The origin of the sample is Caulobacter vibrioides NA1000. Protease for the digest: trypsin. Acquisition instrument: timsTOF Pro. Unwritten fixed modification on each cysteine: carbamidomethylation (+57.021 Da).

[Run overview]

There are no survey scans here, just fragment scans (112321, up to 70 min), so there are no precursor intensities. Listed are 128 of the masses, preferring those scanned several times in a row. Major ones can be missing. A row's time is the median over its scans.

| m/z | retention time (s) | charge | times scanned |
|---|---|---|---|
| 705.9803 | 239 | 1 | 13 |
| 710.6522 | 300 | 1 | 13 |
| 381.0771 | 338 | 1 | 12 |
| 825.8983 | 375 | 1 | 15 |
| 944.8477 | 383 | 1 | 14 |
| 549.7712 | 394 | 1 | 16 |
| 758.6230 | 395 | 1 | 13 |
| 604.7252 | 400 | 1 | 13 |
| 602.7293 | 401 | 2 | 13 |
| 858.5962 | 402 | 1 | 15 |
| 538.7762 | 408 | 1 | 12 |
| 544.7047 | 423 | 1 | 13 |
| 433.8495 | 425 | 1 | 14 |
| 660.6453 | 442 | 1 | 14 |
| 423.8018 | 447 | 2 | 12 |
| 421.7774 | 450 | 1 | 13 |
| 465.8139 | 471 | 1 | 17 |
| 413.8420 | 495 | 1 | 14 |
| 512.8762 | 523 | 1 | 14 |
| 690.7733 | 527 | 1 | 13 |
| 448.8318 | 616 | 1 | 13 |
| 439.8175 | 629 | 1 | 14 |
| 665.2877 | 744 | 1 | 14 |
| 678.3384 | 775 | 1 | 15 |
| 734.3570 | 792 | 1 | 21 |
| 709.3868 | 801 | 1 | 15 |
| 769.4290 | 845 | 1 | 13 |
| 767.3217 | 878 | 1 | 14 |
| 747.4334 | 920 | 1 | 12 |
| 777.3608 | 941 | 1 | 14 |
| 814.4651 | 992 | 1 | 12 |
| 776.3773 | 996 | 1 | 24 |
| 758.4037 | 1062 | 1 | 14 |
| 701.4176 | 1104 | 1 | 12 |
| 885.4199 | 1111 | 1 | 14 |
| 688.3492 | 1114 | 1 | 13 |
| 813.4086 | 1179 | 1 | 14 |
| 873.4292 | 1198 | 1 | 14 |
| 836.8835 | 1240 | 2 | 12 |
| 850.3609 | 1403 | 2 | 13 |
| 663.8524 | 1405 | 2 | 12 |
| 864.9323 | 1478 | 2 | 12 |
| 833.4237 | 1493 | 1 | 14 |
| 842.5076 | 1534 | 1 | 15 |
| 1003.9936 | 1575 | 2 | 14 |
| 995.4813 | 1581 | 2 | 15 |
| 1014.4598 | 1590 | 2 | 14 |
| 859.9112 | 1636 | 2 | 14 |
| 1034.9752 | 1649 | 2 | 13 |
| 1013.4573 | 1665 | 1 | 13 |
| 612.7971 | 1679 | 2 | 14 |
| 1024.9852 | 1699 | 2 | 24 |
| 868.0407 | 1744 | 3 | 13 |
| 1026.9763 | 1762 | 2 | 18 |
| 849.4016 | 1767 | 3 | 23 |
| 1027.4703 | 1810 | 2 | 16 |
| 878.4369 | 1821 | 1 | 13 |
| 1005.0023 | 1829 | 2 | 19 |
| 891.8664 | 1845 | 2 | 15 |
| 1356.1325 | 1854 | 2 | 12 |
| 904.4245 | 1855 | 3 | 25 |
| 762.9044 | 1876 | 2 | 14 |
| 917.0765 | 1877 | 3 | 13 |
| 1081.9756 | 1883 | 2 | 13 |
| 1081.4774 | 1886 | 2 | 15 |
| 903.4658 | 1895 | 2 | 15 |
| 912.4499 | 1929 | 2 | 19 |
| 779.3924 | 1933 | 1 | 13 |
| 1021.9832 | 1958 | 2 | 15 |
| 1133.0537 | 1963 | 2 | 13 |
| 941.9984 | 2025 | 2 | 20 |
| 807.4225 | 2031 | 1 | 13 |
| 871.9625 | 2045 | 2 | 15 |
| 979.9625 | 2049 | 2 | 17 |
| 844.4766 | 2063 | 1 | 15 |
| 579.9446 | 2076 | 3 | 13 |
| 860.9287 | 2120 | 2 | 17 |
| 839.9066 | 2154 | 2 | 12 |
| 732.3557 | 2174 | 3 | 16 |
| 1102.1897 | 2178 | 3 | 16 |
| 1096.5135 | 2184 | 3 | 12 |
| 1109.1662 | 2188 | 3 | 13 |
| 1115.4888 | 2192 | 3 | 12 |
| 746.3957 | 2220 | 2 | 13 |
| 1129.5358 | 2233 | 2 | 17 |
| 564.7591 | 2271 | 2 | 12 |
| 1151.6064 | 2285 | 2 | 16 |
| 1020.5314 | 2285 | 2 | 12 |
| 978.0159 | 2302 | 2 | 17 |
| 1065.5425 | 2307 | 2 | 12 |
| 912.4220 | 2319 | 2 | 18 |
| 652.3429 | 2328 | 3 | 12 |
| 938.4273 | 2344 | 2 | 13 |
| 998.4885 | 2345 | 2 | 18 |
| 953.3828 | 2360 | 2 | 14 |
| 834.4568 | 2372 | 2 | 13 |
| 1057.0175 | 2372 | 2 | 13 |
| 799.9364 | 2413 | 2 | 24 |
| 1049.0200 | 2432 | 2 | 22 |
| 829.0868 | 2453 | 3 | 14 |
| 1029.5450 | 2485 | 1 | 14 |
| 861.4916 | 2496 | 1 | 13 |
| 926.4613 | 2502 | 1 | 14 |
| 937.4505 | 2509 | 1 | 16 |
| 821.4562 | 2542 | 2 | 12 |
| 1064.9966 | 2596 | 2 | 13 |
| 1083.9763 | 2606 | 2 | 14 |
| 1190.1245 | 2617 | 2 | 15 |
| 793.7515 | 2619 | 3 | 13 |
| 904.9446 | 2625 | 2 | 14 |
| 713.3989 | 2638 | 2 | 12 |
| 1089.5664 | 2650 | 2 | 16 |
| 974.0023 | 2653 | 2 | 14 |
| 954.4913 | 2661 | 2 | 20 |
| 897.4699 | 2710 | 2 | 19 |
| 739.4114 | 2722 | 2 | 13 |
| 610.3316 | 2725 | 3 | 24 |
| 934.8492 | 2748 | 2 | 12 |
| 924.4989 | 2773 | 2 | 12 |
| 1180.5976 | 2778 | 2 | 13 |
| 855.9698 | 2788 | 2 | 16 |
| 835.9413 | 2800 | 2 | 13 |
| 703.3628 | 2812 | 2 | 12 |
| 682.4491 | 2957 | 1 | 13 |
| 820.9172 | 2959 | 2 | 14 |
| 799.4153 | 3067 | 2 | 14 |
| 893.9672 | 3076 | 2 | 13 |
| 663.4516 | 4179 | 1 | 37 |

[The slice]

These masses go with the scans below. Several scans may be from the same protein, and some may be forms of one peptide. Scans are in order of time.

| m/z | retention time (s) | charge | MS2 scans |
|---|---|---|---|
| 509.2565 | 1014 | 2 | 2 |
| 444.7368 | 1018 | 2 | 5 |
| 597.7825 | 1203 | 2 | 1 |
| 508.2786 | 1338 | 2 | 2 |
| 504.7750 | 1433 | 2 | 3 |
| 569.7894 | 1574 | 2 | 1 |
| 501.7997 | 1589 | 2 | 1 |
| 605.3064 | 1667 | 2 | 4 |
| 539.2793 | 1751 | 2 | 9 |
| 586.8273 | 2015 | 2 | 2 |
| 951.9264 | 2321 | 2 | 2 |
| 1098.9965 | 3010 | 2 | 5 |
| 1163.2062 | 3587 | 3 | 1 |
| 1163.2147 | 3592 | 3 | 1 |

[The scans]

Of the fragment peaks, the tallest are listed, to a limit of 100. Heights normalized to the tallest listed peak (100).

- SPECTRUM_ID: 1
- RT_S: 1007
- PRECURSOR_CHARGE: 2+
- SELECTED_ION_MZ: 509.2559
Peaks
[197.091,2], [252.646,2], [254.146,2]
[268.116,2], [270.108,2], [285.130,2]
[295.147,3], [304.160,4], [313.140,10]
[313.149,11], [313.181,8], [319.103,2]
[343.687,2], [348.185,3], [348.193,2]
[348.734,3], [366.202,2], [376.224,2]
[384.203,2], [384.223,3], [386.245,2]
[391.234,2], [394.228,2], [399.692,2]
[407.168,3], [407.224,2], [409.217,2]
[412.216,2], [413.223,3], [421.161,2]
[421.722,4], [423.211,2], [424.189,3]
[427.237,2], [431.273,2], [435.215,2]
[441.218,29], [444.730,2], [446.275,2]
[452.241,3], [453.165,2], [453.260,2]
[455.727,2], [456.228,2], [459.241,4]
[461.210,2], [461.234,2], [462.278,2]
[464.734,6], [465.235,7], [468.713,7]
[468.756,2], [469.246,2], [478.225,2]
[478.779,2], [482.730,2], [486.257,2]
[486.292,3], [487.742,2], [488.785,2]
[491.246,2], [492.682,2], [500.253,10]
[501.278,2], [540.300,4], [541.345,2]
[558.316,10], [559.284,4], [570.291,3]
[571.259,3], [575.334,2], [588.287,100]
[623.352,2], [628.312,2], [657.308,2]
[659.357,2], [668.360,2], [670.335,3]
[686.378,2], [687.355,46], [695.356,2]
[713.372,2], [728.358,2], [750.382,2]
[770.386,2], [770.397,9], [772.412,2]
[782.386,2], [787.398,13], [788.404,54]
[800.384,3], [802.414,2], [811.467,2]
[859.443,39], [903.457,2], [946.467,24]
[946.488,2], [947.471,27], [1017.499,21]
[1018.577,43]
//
Explained peaks: 588.287 [y4], 788.404 [y6], 687.355 [y5], 859.443 [y7], 441.218 [y3], 947.471 [y8 M+1], 946.467 [y8], 313.149 [b4-H2O], 500.253 [parent-H2O(2+)], 770.397 [y6-H2O], 464.734 [y8-H2O(2+)], 559.284 [b6-H2O], 540.300 [internal-VFHR], 304.160 [y2], 571.259 [y4-NH3], 424.189 [y3-NH3], 412.216 [b5-H2O], 423.211 [y3-H2O], 384.203 [internal-VFH], 348.193 [internal-TVF]
Peptide: ASATVFHRE - firm, 99%
Protein: Vitamin B12 receptor (CCNA_01826, A0A0H3C7I0)

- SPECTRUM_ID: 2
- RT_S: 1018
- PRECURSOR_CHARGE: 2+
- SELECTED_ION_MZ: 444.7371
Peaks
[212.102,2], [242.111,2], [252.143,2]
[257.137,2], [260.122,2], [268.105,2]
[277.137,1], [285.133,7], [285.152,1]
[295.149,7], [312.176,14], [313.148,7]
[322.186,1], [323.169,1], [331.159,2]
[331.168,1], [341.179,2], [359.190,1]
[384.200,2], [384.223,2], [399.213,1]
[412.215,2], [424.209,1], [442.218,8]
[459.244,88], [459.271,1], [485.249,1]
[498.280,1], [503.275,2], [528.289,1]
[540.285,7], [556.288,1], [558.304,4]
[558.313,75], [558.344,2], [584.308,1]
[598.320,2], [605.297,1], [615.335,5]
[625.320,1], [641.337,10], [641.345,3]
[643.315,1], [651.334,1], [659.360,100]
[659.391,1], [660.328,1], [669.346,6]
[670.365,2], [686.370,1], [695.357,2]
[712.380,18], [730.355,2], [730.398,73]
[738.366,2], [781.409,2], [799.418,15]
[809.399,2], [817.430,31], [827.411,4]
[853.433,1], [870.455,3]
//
Against scan 1, the neutral mass is about 129.04 Da lighter. Shifted by that mass: scan 1's y3 to 312.176 (y2 here), y4 to 459.244 (y3 here), y5 to 558.313 (y4 here), y6 to 659.360 (y5 here), y7 to 730.398 (y6 here).
Explained peaks: 659.360 [y5], 459.244 [y3], 558.313 [y4], 730.398 [y6], 817.430 [y7], 712.380 [y6-H2O], 799.418 [y7-H2O], 312.176 [y2], 442.218 [y3-NH3], 285.133 [internal-FH], 295.149 [y2-NH3], 313.148 [b4-H2O], 641.345 [y5-H2O], 242.111 [internal-SAT-H2O], 412.215 [b5-H2O], 260.122 [internal-SAT], 384.200 [internal-VFH], 331.159 [b4], 212.102 [b3-H2O], 257.137 [internal-FH-CO], 359.190 [internal-SATV], 485.249 [internal-TVFH]
Peptide: ASATVFHR - firm, 99%
Protein: Vitamin B12 receptor (CCNA_01826, A0A0H3C7I0)

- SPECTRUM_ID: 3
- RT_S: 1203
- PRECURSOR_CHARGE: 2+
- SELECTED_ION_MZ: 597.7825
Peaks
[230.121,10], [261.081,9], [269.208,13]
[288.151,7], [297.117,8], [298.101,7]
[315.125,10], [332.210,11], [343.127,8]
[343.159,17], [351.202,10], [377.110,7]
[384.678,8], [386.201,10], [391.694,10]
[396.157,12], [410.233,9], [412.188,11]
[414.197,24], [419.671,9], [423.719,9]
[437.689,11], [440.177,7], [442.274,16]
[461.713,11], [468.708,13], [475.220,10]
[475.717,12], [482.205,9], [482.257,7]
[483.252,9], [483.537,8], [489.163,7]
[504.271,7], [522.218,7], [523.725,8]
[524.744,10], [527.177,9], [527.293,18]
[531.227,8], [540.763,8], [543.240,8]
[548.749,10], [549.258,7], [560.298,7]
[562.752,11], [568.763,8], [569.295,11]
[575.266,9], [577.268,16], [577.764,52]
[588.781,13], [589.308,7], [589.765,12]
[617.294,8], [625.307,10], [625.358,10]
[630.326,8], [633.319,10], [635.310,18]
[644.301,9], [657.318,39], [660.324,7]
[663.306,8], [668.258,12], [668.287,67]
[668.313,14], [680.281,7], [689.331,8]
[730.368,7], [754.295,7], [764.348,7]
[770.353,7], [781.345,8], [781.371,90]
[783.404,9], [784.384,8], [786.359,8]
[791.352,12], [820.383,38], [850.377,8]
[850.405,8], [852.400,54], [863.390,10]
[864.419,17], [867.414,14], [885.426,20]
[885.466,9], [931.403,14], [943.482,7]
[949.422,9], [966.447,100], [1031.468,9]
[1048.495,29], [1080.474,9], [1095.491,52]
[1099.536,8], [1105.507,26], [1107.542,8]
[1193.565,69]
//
Explained peaks: 966.447 [y8], 781.371 [y6], 668.287 [y5], 852.400 [y7], 1095.491 [y9], 1048.495 [b9], 414.197 [b4], 885.426 [b8], 343.159 [b3], 867.414 [b8-H2O], 588.781 [parent-H2O(2+)], 475.220 [y8-NH3(2+)], 386.201 [a4], 524.744 [b9(2+)], 1031.468 [b9-NH3], 949.422 [y8-NH3], 764.348 [y6-NH3], 522.218 [internal-DKDY]
Peptide: VENALDKDYQ - firm, 99%
Protein: Vitamin B12 receptor (CCNA_01826, A0A0H3C7I0)

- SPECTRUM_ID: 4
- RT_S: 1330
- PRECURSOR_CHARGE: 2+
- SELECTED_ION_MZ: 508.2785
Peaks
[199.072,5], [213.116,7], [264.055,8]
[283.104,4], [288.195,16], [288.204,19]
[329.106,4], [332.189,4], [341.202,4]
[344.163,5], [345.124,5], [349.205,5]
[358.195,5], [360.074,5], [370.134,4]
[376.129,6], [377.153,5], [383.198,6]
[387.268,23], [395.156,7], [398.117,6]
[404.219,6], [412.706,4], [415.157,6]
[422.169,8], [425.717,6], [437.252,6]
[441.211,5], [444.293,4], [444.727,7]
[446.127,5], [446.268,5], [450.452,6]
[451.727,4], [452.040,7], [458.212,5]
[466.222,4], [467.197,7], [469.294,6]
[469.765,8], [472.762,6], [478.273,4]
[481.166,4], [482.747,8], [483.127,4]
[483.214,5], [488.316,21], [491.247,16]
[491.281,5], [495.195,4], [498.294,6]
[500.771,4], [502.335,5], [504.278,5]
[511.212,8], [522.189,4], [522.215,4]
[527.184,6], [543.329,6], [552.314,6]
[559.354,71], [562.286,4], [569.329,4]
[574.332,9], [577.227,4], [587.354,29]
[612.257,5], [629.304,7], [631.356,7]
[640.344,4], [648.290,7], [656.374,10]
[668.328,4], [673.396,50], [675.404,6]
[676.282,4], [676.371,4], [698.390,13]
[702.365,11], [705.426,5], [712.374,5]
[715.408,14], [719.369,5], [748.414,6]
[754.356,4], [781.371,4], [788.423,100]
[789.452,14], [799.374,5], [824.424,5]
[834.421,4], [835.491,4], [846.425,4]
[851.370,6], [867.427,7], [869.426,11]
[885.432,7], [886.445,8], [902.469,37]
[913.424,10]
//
Explained peaks: 788.423 [y7], 559.354 [y5], 673.396 [y6], 902.469 [y8], 387.268 [y3], 488.316 [y4], 288.204 [y2], 656.374 [y6-NH3], 511.212 [b5-NH3], 885.432 [y8-NH3], 415.157 [internal-NDNA], 612.257 [b6-NH3]
Peptide: LNDNATVLR - firm, 99%
Protein: Vitamin B12 receptor (CCNA_01826, A0A0H3C7I0)

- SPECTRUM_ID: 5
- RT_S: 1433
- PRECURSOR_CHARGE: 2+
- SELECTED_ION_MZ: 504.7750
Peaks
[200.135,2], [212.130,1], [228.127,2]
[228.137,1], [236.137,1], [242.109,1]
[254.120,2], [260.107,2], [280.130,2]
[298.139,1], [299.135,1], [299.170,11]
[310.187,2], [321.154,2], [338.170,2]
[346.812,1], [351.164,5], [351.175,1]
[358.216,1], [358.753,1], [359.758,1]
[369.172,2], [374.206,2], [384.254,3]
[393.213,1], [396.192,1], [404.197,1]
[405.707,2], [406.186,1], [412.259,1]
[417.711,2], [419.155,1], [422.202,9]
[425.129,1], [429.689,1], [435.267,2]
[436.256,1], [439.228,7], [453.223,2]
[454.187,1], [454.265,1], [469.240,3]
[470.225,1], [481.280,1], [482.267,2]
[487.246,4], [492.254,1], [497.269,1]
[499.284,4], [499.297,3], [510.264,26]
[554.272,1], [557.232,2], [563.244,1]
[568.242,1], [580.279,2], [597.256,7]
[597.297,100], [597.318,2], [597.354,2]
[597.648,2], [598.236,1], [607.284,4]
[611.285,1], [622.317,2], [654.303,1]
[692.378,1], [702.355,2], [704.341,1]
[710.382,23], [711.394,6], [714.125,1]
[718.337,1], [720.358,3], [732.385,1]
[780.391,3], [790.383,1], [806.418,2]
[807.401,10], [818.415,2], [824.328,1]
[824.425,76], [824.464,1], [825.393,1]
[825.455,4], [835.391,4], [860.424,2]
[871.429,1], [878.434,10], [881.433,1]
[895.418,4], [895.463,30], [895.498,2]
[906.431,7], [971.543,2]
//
Explained peaks: 597.297 [y5], 824.425 [y7], 895.463 [y8], 510.264 [y4], 710.382 [y6], 299.170 [b3], 807.401 [y7-NH3], 878.434 [y8-NH3], 422.202 [y3-NH3], 439.228 [y3], 499.284 [b5], 321.154 [y2-NH3], 806.418 [y7-H2O], 492.254 [y4-H2O], 481.280 [b5-H2O], 692.378 [y6-H2O]
Peptide: LANLSATYR - firm, 99%
Protein: Vitamin B12 receptor (CCNA_01826, A0A0H3C7I0)

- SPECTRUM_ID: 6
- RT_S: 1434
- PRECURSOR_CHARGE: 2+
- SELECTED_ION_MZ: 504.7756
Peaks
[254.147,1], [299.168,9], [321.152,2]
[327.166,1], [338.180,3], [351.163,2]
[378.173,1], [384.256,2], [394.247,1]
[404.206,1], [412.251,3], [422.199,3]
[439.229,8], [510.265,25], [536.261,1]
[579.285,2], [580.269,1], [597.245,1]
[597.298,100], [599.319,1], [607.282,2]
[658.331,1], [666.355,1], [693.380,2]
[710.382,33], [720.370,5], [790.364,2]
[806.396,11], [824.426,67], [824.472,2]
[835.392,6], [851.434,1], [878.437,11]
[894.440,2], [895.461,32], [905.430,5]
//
The same precursor as scan 5 and at about the same time. The peaks in common include scan 5's b3, y3, y4, y5, y6, y7 and y8.
Explained peaks: 597.298 [y5], 824.426 [y7], 710.382 [y6], 895.461 [y8], 510.265 [y4], 878.437 [y8-NH3], 299.168 [b3], 439.229 [y3], 412.251 [b4], 422.199 [y3-NH3], 338.180 [y2], 579.285 [y5-H2O], 321.152 [y2-NH3], 404.206 [y7-NH3(2+)], 580.269 [y5-NH3], 394.247 [b4-H2O]
Peptide: LANLSATYR - firm, 99%
Protein: Vitamin B12 receptor (CCNA_01826, A0A0H3C7I0)

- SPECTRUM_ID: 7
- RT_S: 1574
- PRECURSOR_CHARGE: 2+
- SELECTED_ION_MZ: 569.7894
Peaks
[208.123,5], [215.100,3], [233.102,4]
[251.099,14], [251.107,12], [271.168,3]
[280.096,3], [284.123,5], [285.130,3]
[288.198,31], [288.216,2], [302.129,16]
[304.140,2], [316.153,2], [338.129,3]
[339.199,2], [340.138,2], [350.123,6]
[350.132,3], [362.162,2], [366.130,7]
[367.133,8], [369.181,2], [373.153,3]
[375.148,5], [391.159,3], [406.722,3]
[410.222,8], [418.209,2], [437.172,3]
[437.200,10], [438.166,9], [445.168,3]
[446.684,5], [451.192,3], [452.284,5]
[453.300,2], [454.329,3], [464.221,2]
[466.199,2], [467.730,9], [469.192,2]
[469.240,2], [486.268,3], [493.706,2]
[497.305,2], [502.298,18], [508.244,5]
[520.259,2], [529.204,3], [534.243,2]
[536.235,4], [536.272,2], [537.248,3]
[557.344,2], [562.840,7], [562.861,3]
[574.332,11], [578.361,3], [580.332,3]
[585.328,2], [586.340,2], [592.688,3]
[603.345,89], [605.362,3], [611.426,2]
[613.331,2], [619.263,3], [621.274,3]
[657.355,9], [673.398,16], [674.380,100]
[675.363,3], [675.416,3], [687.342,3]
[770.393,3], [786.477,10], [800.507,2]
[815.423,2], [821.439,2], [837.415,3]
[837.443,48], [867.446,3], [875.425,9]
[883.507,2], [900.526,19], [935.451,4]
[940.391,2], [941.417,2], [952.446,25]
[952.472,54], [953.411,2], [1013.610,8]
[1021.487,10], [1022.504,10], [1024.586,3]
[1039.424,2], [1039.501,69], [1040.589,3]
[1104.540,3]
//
Explained peaks: 674.380 [y6], 603.345 [y5], 1039.501 [y9], 952.472 [y8], 837.443 [y7], 288.198 [y2], 502.298 [y4], 302.129 [b3], 1021.487 [y9-H2O], 467.730 [y8-H2O(2+)], 657.355 [y6-NH3], 410.222 [y7-H2O(2+)], 366.130 [internal-SDY], 284.123 [b3-H2O], 935.451 [y8-NH3], 536.235 [b5], 619.263 [b6-H2O], 215.100 [internal-VD], 350.132 [internal-DYA], 520.259 [y9(2+)], 585.328 [y5-H2O]
Peptide: VSDYATVDLR - firm, 99%
Protein: Vitamin B12 receptor (CCNA_01826, A0A0H3C7I0)

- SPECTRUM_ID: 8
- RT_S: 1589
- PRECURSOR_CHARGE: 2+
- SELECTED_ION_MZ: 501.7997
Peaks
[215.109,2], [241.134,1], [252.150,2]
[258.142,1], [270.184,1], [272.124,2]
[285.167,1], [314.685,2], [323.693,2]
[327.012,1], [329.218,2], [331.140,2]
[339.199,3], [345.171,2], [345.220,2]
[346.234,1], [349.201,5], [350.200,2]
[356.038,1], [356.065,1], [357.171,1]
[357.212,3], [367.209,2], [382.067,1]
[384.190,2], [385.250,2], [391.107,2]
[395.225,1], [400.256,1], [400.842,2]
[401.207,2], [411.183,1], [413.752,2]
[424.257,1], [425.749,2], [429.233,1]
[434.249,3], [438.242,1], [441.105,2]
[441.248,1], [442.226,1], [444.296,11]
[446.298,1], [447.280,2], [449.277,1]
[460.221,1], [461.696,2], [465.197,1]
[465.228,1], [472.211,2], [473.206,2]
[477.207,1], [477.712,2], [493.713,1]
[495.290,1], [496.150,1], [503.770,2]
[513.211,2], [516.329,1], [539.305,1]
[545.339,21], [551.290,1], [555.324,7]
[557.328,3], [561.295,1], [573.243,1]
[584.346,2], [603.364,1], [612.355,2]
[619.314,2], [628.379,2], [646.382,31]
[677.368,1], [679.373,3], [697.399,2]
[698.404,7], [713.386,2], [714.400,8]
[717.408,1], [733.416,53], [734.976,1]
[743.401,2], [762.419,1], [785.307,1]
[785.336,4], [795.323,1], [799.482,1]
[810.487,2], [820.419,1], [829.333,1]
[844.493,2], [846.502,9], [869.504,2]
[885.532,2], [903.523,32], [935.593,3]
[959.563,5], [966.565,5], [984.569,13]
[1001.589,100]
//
Explained peaks: 733.416 [y7], 903.523 [y9], 646.382 [y6], 545.339 [y5], 444.296 [y4], 846.502 [y8], 357.212 [b4], 339.199 [b4-H2O], 367.209 [y7(2+)], 323.693 [y6(2+)], 810.487 [b9-H2O], 885.532 [y9-H2O], 345.220 [y3], 628.379 [y6-H2O], 329.218 [a4], 270.184 [b3], 258.142 [internal-GLS]
Peptide: VGLSTTVAVR - firm, 99%
Protein: Vitamin B12 receptor (CCNA_01826, A0A0H3C7I0)

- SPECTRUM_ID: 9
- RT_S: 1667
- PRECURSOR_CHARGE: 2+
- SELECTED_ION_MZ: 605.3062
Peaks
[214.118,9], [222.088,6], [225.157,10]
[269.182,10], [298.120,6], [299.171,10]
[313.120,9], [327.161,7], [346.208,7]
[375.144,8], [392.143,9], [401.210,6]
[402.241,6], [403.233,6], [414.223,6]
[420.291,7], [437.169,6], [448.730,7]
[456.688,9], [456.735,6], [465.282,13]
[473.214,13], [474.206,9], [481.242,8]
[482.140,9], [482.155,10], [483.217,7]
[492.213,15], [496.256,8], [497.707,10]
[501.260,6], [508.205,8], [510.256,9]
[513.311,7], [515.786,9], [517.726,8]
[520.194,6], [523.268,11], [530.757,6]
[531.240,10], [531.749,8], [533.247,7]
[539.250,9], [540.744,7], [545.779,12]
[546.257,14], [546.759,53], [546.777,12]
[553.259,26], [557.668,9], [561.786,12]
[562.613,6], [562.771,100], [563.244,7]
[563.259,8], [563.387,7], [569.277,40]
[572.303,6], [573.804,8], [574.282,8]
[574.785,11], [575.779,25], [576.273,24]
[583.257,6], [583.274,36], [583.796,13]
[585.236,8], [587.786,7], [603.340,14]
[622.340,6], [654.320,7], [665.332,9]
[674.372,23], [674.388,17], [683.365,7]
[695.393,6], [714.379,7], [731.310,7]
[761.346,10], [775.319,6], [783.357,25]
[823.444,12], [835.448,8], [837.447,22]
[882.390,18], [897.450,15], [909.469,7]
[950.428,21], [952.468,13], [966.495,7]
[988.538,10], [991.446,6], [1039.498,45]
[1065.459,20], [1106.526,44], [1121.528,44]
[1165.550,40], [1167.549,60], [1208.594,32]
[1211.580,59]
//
Compared with scan 7, this peptide measures about 71.03 Da heavier. Shared peaks include scan 7's y5, y6, y7, y8 and y9.
Explained peaks: 1039.498 [y9], 1121.528 [y10-NH3], 837.447 [y7], 674.388 [y6], 603.340 [y5], 952.468 [y8], 403.233 [y3]
Peptide: AVSDYATVDLR - good, 90%
Protein: Vitamin B12 receptor (CCNA_01826, A0A0H3C7I0)

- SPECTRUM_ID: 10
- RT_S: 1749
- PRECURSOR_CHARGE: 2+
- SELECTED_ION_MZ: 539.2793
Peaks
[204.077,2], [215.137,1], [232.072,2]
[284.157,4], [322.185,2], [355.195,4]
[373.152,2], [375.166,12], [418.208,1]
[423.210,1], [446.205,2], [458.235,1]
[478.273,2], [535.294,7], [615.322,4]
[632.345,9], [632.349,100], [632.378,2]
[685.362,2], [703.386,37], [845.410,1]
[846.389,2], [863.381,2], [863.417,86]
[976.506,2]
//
Explained peaks: 632.349 [y6], 863.417 [y8], 703.386 [y7], 375.166 [b3], 535.294 [y5], 615.322 [y6-NH3], 446.205 [b4], 322.185 [y2], 846.389 [y8-NH3], 976.506 [y9], 478.273 [y4], 232.072 [internal-CA], 418.208 [a4], 458.235 [internal-PGGVF], 215.137 [b2]
Peptide: TICAPGGVFR - firm, 99%
Protein: Vitamin B12 receptor (CCNA_01826, A0A0H3C7I0)

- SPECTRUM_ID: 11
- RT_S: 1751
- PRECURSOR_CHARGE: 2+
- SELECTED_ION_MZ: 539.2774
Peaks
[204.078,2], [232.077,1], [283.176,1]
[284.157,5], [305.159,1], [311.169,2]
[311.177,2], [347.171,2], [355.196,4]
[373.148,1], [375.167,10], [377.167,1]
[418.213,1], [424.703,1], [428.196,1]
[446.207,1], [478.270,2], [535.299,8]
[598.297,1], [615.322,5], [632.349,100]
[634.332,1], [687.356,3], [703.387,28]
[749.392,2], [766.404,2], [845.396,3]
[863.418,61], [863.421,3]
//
Same precursor as scan 10 and at about the same time. The peaks in common include that scan's b3, b4, y4, y5, y6, y7 and y8.
Explained peaks: 632.349 [y6], 863.418 [y8], 703.387 [y7], 375.167 [b3], 535.299 [y5], 615.322 [y6-NH3], 311.169 [internal-PGGV], 347.171 [a3], 478.270 [y4], 305.159 [y2-NH3], 446.207 [b4], 418.213 [a4], 428.196 [b4-H2O]
Peptide: TICAPGGVFR - firm, 99%
Protein: Vitamin B12 receptor (CCNA_01826, A0A0H3C7I0)

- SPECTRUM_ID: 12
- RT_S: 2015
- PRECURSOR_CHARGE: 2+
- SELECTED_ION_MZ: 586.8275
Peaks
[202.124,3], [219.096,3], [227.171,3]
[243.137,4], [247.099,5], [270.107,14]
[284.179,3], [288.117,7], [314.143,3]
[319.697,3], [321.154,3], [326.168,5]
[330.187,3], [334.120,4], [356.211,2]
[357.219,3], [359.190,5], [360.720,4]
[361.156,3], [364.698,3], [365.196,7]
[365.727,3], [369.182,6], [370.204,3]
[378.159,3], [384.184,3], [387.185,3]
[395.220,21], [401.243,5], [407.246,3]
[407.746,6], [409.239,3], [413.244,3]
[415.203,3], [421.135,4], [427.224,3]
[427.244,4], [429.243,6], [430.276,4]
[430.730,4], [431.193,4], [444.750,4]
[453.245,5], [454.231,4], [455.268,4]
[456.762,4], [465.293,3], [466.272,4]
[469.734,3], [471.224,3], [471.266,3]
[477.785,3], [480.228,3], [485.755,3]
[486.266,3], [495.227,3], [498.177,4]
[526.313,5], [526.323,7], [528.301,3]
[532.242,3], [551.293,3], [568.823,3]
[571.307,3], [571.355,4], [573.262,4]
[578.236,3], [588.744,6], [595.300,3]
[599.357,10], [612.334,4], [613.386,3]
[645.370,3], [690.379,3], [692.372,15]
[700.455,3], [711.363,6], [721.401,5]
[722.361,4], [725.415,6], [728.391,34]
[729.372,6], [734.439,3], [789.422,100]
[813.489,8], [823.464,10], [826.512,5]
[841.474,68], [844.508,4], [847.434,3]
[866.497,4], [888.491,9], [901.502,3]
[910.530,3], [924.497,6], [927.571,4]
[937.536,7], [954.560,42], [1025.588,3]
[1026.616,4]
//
Explained peaks: 841.474 [b8], 954.560 [b9], 728.391 [b7], 823.464 [b8-H2O], 937.536 [b9-NH3], 711.363 [b7-NH3], 429.243 [b4], 219.096 [y2], 1025.588 [b10], 364.698 [b7(2+)], 370.204 [internal-AQGL], 477.785 [b9(2+)], 486.266 [b5]
Peptide: TKAQGLELIAE - firm, 99%
Protein: Vitamin B12 receptor (CCNA_01826, A0A0H3C7I0)

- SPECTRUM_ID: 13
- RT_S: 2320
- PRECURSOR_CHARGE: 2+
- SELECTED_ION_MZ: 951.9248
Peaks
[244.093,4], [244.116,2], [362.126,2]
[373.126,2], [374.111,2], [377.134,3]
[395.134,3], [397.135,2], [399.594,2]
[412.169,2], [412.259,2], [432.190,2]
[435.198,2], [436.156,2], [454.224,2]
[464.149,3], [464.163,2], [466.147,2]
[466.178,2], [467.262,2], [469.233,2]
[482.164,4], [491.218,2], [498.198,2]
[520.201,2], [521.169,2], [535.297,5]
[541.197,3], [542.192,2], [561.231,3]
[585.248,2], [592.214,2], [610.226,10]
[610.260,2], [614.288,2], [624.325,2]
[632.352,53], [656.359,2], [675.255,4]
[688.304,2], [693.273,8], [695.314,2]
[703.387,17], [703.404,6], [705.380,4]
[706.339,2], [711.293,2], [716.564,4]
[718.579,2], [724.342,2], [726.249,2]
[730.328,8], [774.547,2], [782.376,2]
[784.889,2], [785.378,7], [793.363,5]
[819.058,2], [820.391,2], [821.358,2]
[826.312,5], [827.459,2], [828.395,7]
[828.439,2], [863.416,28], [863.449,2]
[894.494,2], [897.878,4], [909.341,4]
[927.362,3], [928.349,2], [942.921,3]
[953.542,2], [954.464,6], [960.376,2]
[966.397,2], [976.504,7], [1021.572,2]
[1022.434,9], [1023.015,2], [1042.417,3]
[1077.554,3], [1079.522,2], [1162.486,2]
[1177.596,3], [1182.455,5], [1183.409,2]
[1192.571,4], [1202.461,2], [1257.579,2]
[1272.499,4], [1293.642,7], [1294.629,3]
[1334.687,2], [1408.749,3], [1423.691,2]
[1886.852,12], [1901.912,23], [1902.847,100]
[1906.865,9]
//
Relative to scan 10, this peptide measures about 825.29 Da heavier. Shared peaks include that scan's y5, y6, y7, y8 and y9.
Explained peaks: 1902.847 [parent], 632.352 [y6], 863.416 [y8], 703.387 [y7], 610.226 [b6], 1022.434 [b10-H2O], 693.273 [b7-H2O], 976.504 [y9], 828.395 [y16(2+)], 1293.642 [y12], 535.297 [y5], 1182.455 [b11-H2O], 826.312 [b8], 1192.571 [y11], 482.164 [b4], 909.341 [b9-H2O], 1077.554 [y10], 942.921 [parent-H2O(2+)], 927.362 [b9], 784.889 [y15(2+)], 592.214 [b6-H2O], 464.163 [b4-H2O]
Peptide: SCSFGATDTICAPGGVFR - firm, 99%
Protein: Vitamin B12 receptor (CCNA_01826, A0A0H3C7I0)

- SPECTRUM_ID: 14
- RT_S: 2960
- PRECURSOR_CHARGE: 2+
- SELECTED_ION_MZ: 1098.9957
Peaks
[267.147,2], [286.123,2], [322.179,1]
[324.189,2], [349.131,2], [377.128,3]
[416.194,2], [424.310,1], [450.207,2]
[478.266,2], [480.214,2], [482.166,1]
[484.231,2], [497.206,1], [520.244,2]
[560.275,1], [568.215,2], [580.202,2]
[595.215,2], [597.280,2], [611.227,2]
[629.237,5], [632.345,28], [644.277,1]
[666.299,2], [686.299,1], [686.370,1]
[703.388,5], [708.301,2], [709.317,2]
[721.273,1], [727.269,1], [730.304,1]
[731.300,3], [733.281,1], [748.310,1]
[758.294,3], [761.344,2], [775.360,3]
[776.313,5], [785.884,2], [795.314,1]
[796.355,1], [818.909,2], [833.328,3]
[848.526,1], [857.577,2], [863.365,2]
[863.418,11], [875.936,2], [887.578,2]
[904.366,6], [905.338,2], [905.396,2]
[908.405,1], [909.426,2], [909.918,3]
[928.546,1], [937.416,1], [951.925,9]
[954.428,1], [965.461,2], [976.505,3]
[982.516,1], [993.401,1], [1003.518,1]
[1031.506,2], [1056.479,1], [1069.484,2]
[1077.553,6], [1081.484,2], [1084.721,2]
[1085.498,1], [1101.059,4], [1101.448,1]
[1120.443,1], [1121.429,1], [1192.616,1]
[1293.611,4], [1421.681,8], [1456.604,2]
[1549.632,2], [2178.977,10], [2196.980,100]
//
Relative to scan 13, this peptide measures about 294.14 Da heavier. Shared peaks include scan 13's y6, y7, y8, y9 and y10. Moved by the same mass: scan 13's b4 to 776.313 (b6 here), b6 to 904.366 (b8 here), b8 to 1120.443 (b10 here).
Explained peaks: 2196.980 [parent], 632.345 [y6], 863.418 [y8], 951.925 [y18(2+)], 1421.681 [y14], 904.366 [b8], 1077.553 [y10], 776.313 [b6], 703.388 [y7], 629.237 [b5], 1293.611 [y12], 833.328 [b7], 758.294 [b6-H2O], 976.505 [y9], 611.227 [b5-H2O], 267.147 [a2], 482.166 [internal-FSCS], 686.370 [y7-NH3], 908.405 [y17(2+)], 1120.443 [b10], 748.310 [a6]
Peptide: FFSCSFGATDTICAPGGVFR - firm, 99%
Protein: Vitamin B12 receptor (CCNA_01826, A0A0H3C7I0)

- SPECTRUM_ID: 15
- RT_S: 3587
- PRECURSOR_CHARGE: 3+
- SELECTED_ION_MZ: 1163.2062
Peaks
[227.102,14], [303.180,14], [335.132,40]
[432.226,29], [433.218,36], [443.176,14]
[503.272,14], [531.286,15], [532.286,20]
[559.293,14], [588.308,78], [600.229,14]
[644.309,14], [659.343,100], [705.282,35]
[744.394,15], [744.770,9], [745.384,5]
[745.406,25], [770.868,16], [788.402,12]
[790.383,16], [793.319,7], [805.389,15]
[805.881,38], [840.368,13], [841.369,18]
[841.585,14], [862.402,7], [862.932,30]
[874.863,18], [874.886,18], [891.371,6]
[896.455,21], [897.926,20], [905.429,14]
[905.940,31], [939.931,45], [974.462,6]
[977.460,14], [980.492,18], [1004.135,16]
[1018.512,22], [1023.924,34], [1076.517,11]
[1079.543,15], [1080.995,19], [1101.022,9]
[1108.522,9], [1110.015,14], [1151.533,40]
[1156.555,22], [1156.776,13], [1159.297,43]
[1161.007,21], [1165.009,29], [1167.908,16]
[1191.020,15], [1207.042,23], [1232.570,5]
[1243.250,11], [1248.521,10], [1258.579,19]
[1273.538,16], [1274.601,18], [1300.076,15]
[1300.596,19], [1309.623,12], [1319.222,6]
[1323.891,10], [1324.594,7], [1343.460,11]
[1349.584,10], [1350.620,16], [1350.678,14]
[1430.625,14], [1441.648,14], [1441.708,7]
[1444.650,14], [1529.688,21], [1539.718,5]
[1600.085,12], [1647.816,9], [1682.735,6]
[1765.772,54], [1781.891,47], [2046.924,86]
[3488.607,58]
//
Explained peaks: 659.343 [y6], 2046.924 [y18], 588.308 [y5], 1765.772 [y15], 939.931 [y16(2+)], 335.132 [internal-YGN], 432.226 [y3], 1080.995 [y19(2+)], 874.863 [y15-NH3(2+)], 531.286 [y4], 744.394 [b7], 1191.020 [y21(2+)], 303.180 [y2], 1441.648 [b13], 443.176 [internal-SPEE], 1309.623 [b12-H2O], 788.402 [y7], 974.462 [y8]
Peptide: APGLYELFSEYGNPALSPEEFDSWEAGVEQR - good, 90%
Protein: Vitamin B12 receptor (CCNA_01826, A0A0H3C7I0)

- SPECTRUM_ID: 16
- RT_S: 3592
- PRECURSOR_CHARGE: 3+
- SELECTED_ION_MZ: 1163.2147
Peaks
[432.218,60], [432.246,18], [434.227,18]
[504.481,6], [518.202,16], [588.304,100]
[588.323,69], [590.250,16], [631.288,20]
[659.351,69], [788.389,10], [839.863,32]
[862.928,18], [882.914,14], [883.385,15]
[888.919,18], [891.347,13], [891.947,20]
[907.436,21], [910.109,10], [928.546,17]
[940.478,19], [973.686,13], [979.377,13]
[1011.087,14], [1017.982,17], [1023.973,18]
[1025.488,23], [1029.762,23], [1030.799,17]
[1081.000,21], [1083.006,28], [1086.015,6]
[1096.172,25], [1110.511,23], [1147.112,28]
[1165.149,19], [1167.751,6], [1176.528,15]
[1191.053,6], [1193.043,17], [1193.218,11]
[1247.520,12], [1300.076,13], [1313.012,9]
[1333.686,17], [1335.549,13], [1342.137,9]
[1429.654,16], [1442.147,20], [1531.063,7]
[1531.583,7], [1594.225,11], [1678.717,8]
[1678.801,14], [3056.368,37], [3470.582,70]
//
Same precursor as scan 15 and at about the same time. Shared peaks include scan 15's y3, y5, y6, y7 and y19(2+).
Explained peaks: 588.304 [y5], 659.351 [y6], 432.218 [y3], 3056.368 [b28], 839.863 [y14(2+)], 1081.000 [y19(2+)], 1023.973 [y18(2+)], 883.385 [y15(2+)], 1176.528 [y10], 788.389 [y7], 1678.717 [y14], 1191.053 [y21(2+)]
Peptide: APGLYELFSEYGNPALSPEEFDSWEAGVEQR - good, 90%
Protein: Vitamin B12 receptor (CCNA_01826, A0A0H3C7I0)

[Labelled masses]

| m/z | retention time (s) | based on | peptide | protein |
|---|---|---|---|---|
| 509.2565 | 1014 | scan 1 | ASATVFHRE | Vitamin B12 receptor (A0A0H3C7I0) |
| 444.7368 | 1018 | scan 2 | ASATVFHR | Vitamin B12 receptor (A0A0H3C7I0) |
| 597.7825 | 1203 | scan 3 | VENALDKDYQ | Vitamin B12 receptor (A0A0H3C7I0) |
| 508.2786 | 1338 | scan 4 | LNDNATVLR | Vitamin B12 receptor (A0A0H3C7I0) |
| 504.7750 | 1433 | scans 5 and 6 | LANLSATYR | Vitamin B12 receptor (A0A0H3C7I0) |
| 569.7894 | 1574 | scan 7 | VSDYATVDLR | Vitamin B12 receptor (A0A0H3C7I0) |
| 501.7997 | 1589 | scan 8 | VGLSTTVAVR | Vitamin B12 receptor (A0A0H3C7I0) |
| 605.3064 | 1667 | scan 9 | AVSDYATVDLR | Vitamin B12 receptor (A0A0H3C7I0) |
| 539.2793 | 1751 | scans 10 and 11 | TICAPGGVFR | Vitamin B12 receptor (A0A0H3C7I0) |
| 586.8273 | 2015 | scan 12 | TKAQGLELIAE | Vitamin B12 receptor (A0A0H3C7I0) |
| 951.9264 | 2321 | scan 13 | SCSFGATDTICAPGGVFR | Vitamin B12 receptor (A0A0H3C7I0) |
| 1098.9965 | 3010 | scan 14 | FFSCSFGATDTICAPGGVFR | Vitamin B12 receptor (A0A0H3C7I0) |
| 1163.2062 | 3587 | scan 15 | APGLYELFSEYGNPALSPEEFDSWEAGVEQR | Vitamin B12 receptor (A0A0H3C7I0) |
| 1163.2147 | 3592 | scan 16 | APGLYELFSEYGNPALSPEEFDSWEAGVEQR | Vitamin B12 receptor (A0A0H3C7I0) |

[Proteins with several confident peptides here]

- Scans 1, 2, 3, 4, 5, 6, 7, 8, 9, 10, 11, 12, 13, 14, 15 and 16: 13 peptides of Vitamin B12 receptor (CCNA_01826, A0A0H3C7I0). These scans cover residues 416-424, 433-463, 471-479, 486-505, 515-525, 562-570, 573-582, 596-606 and 621-630 of its 650 residues.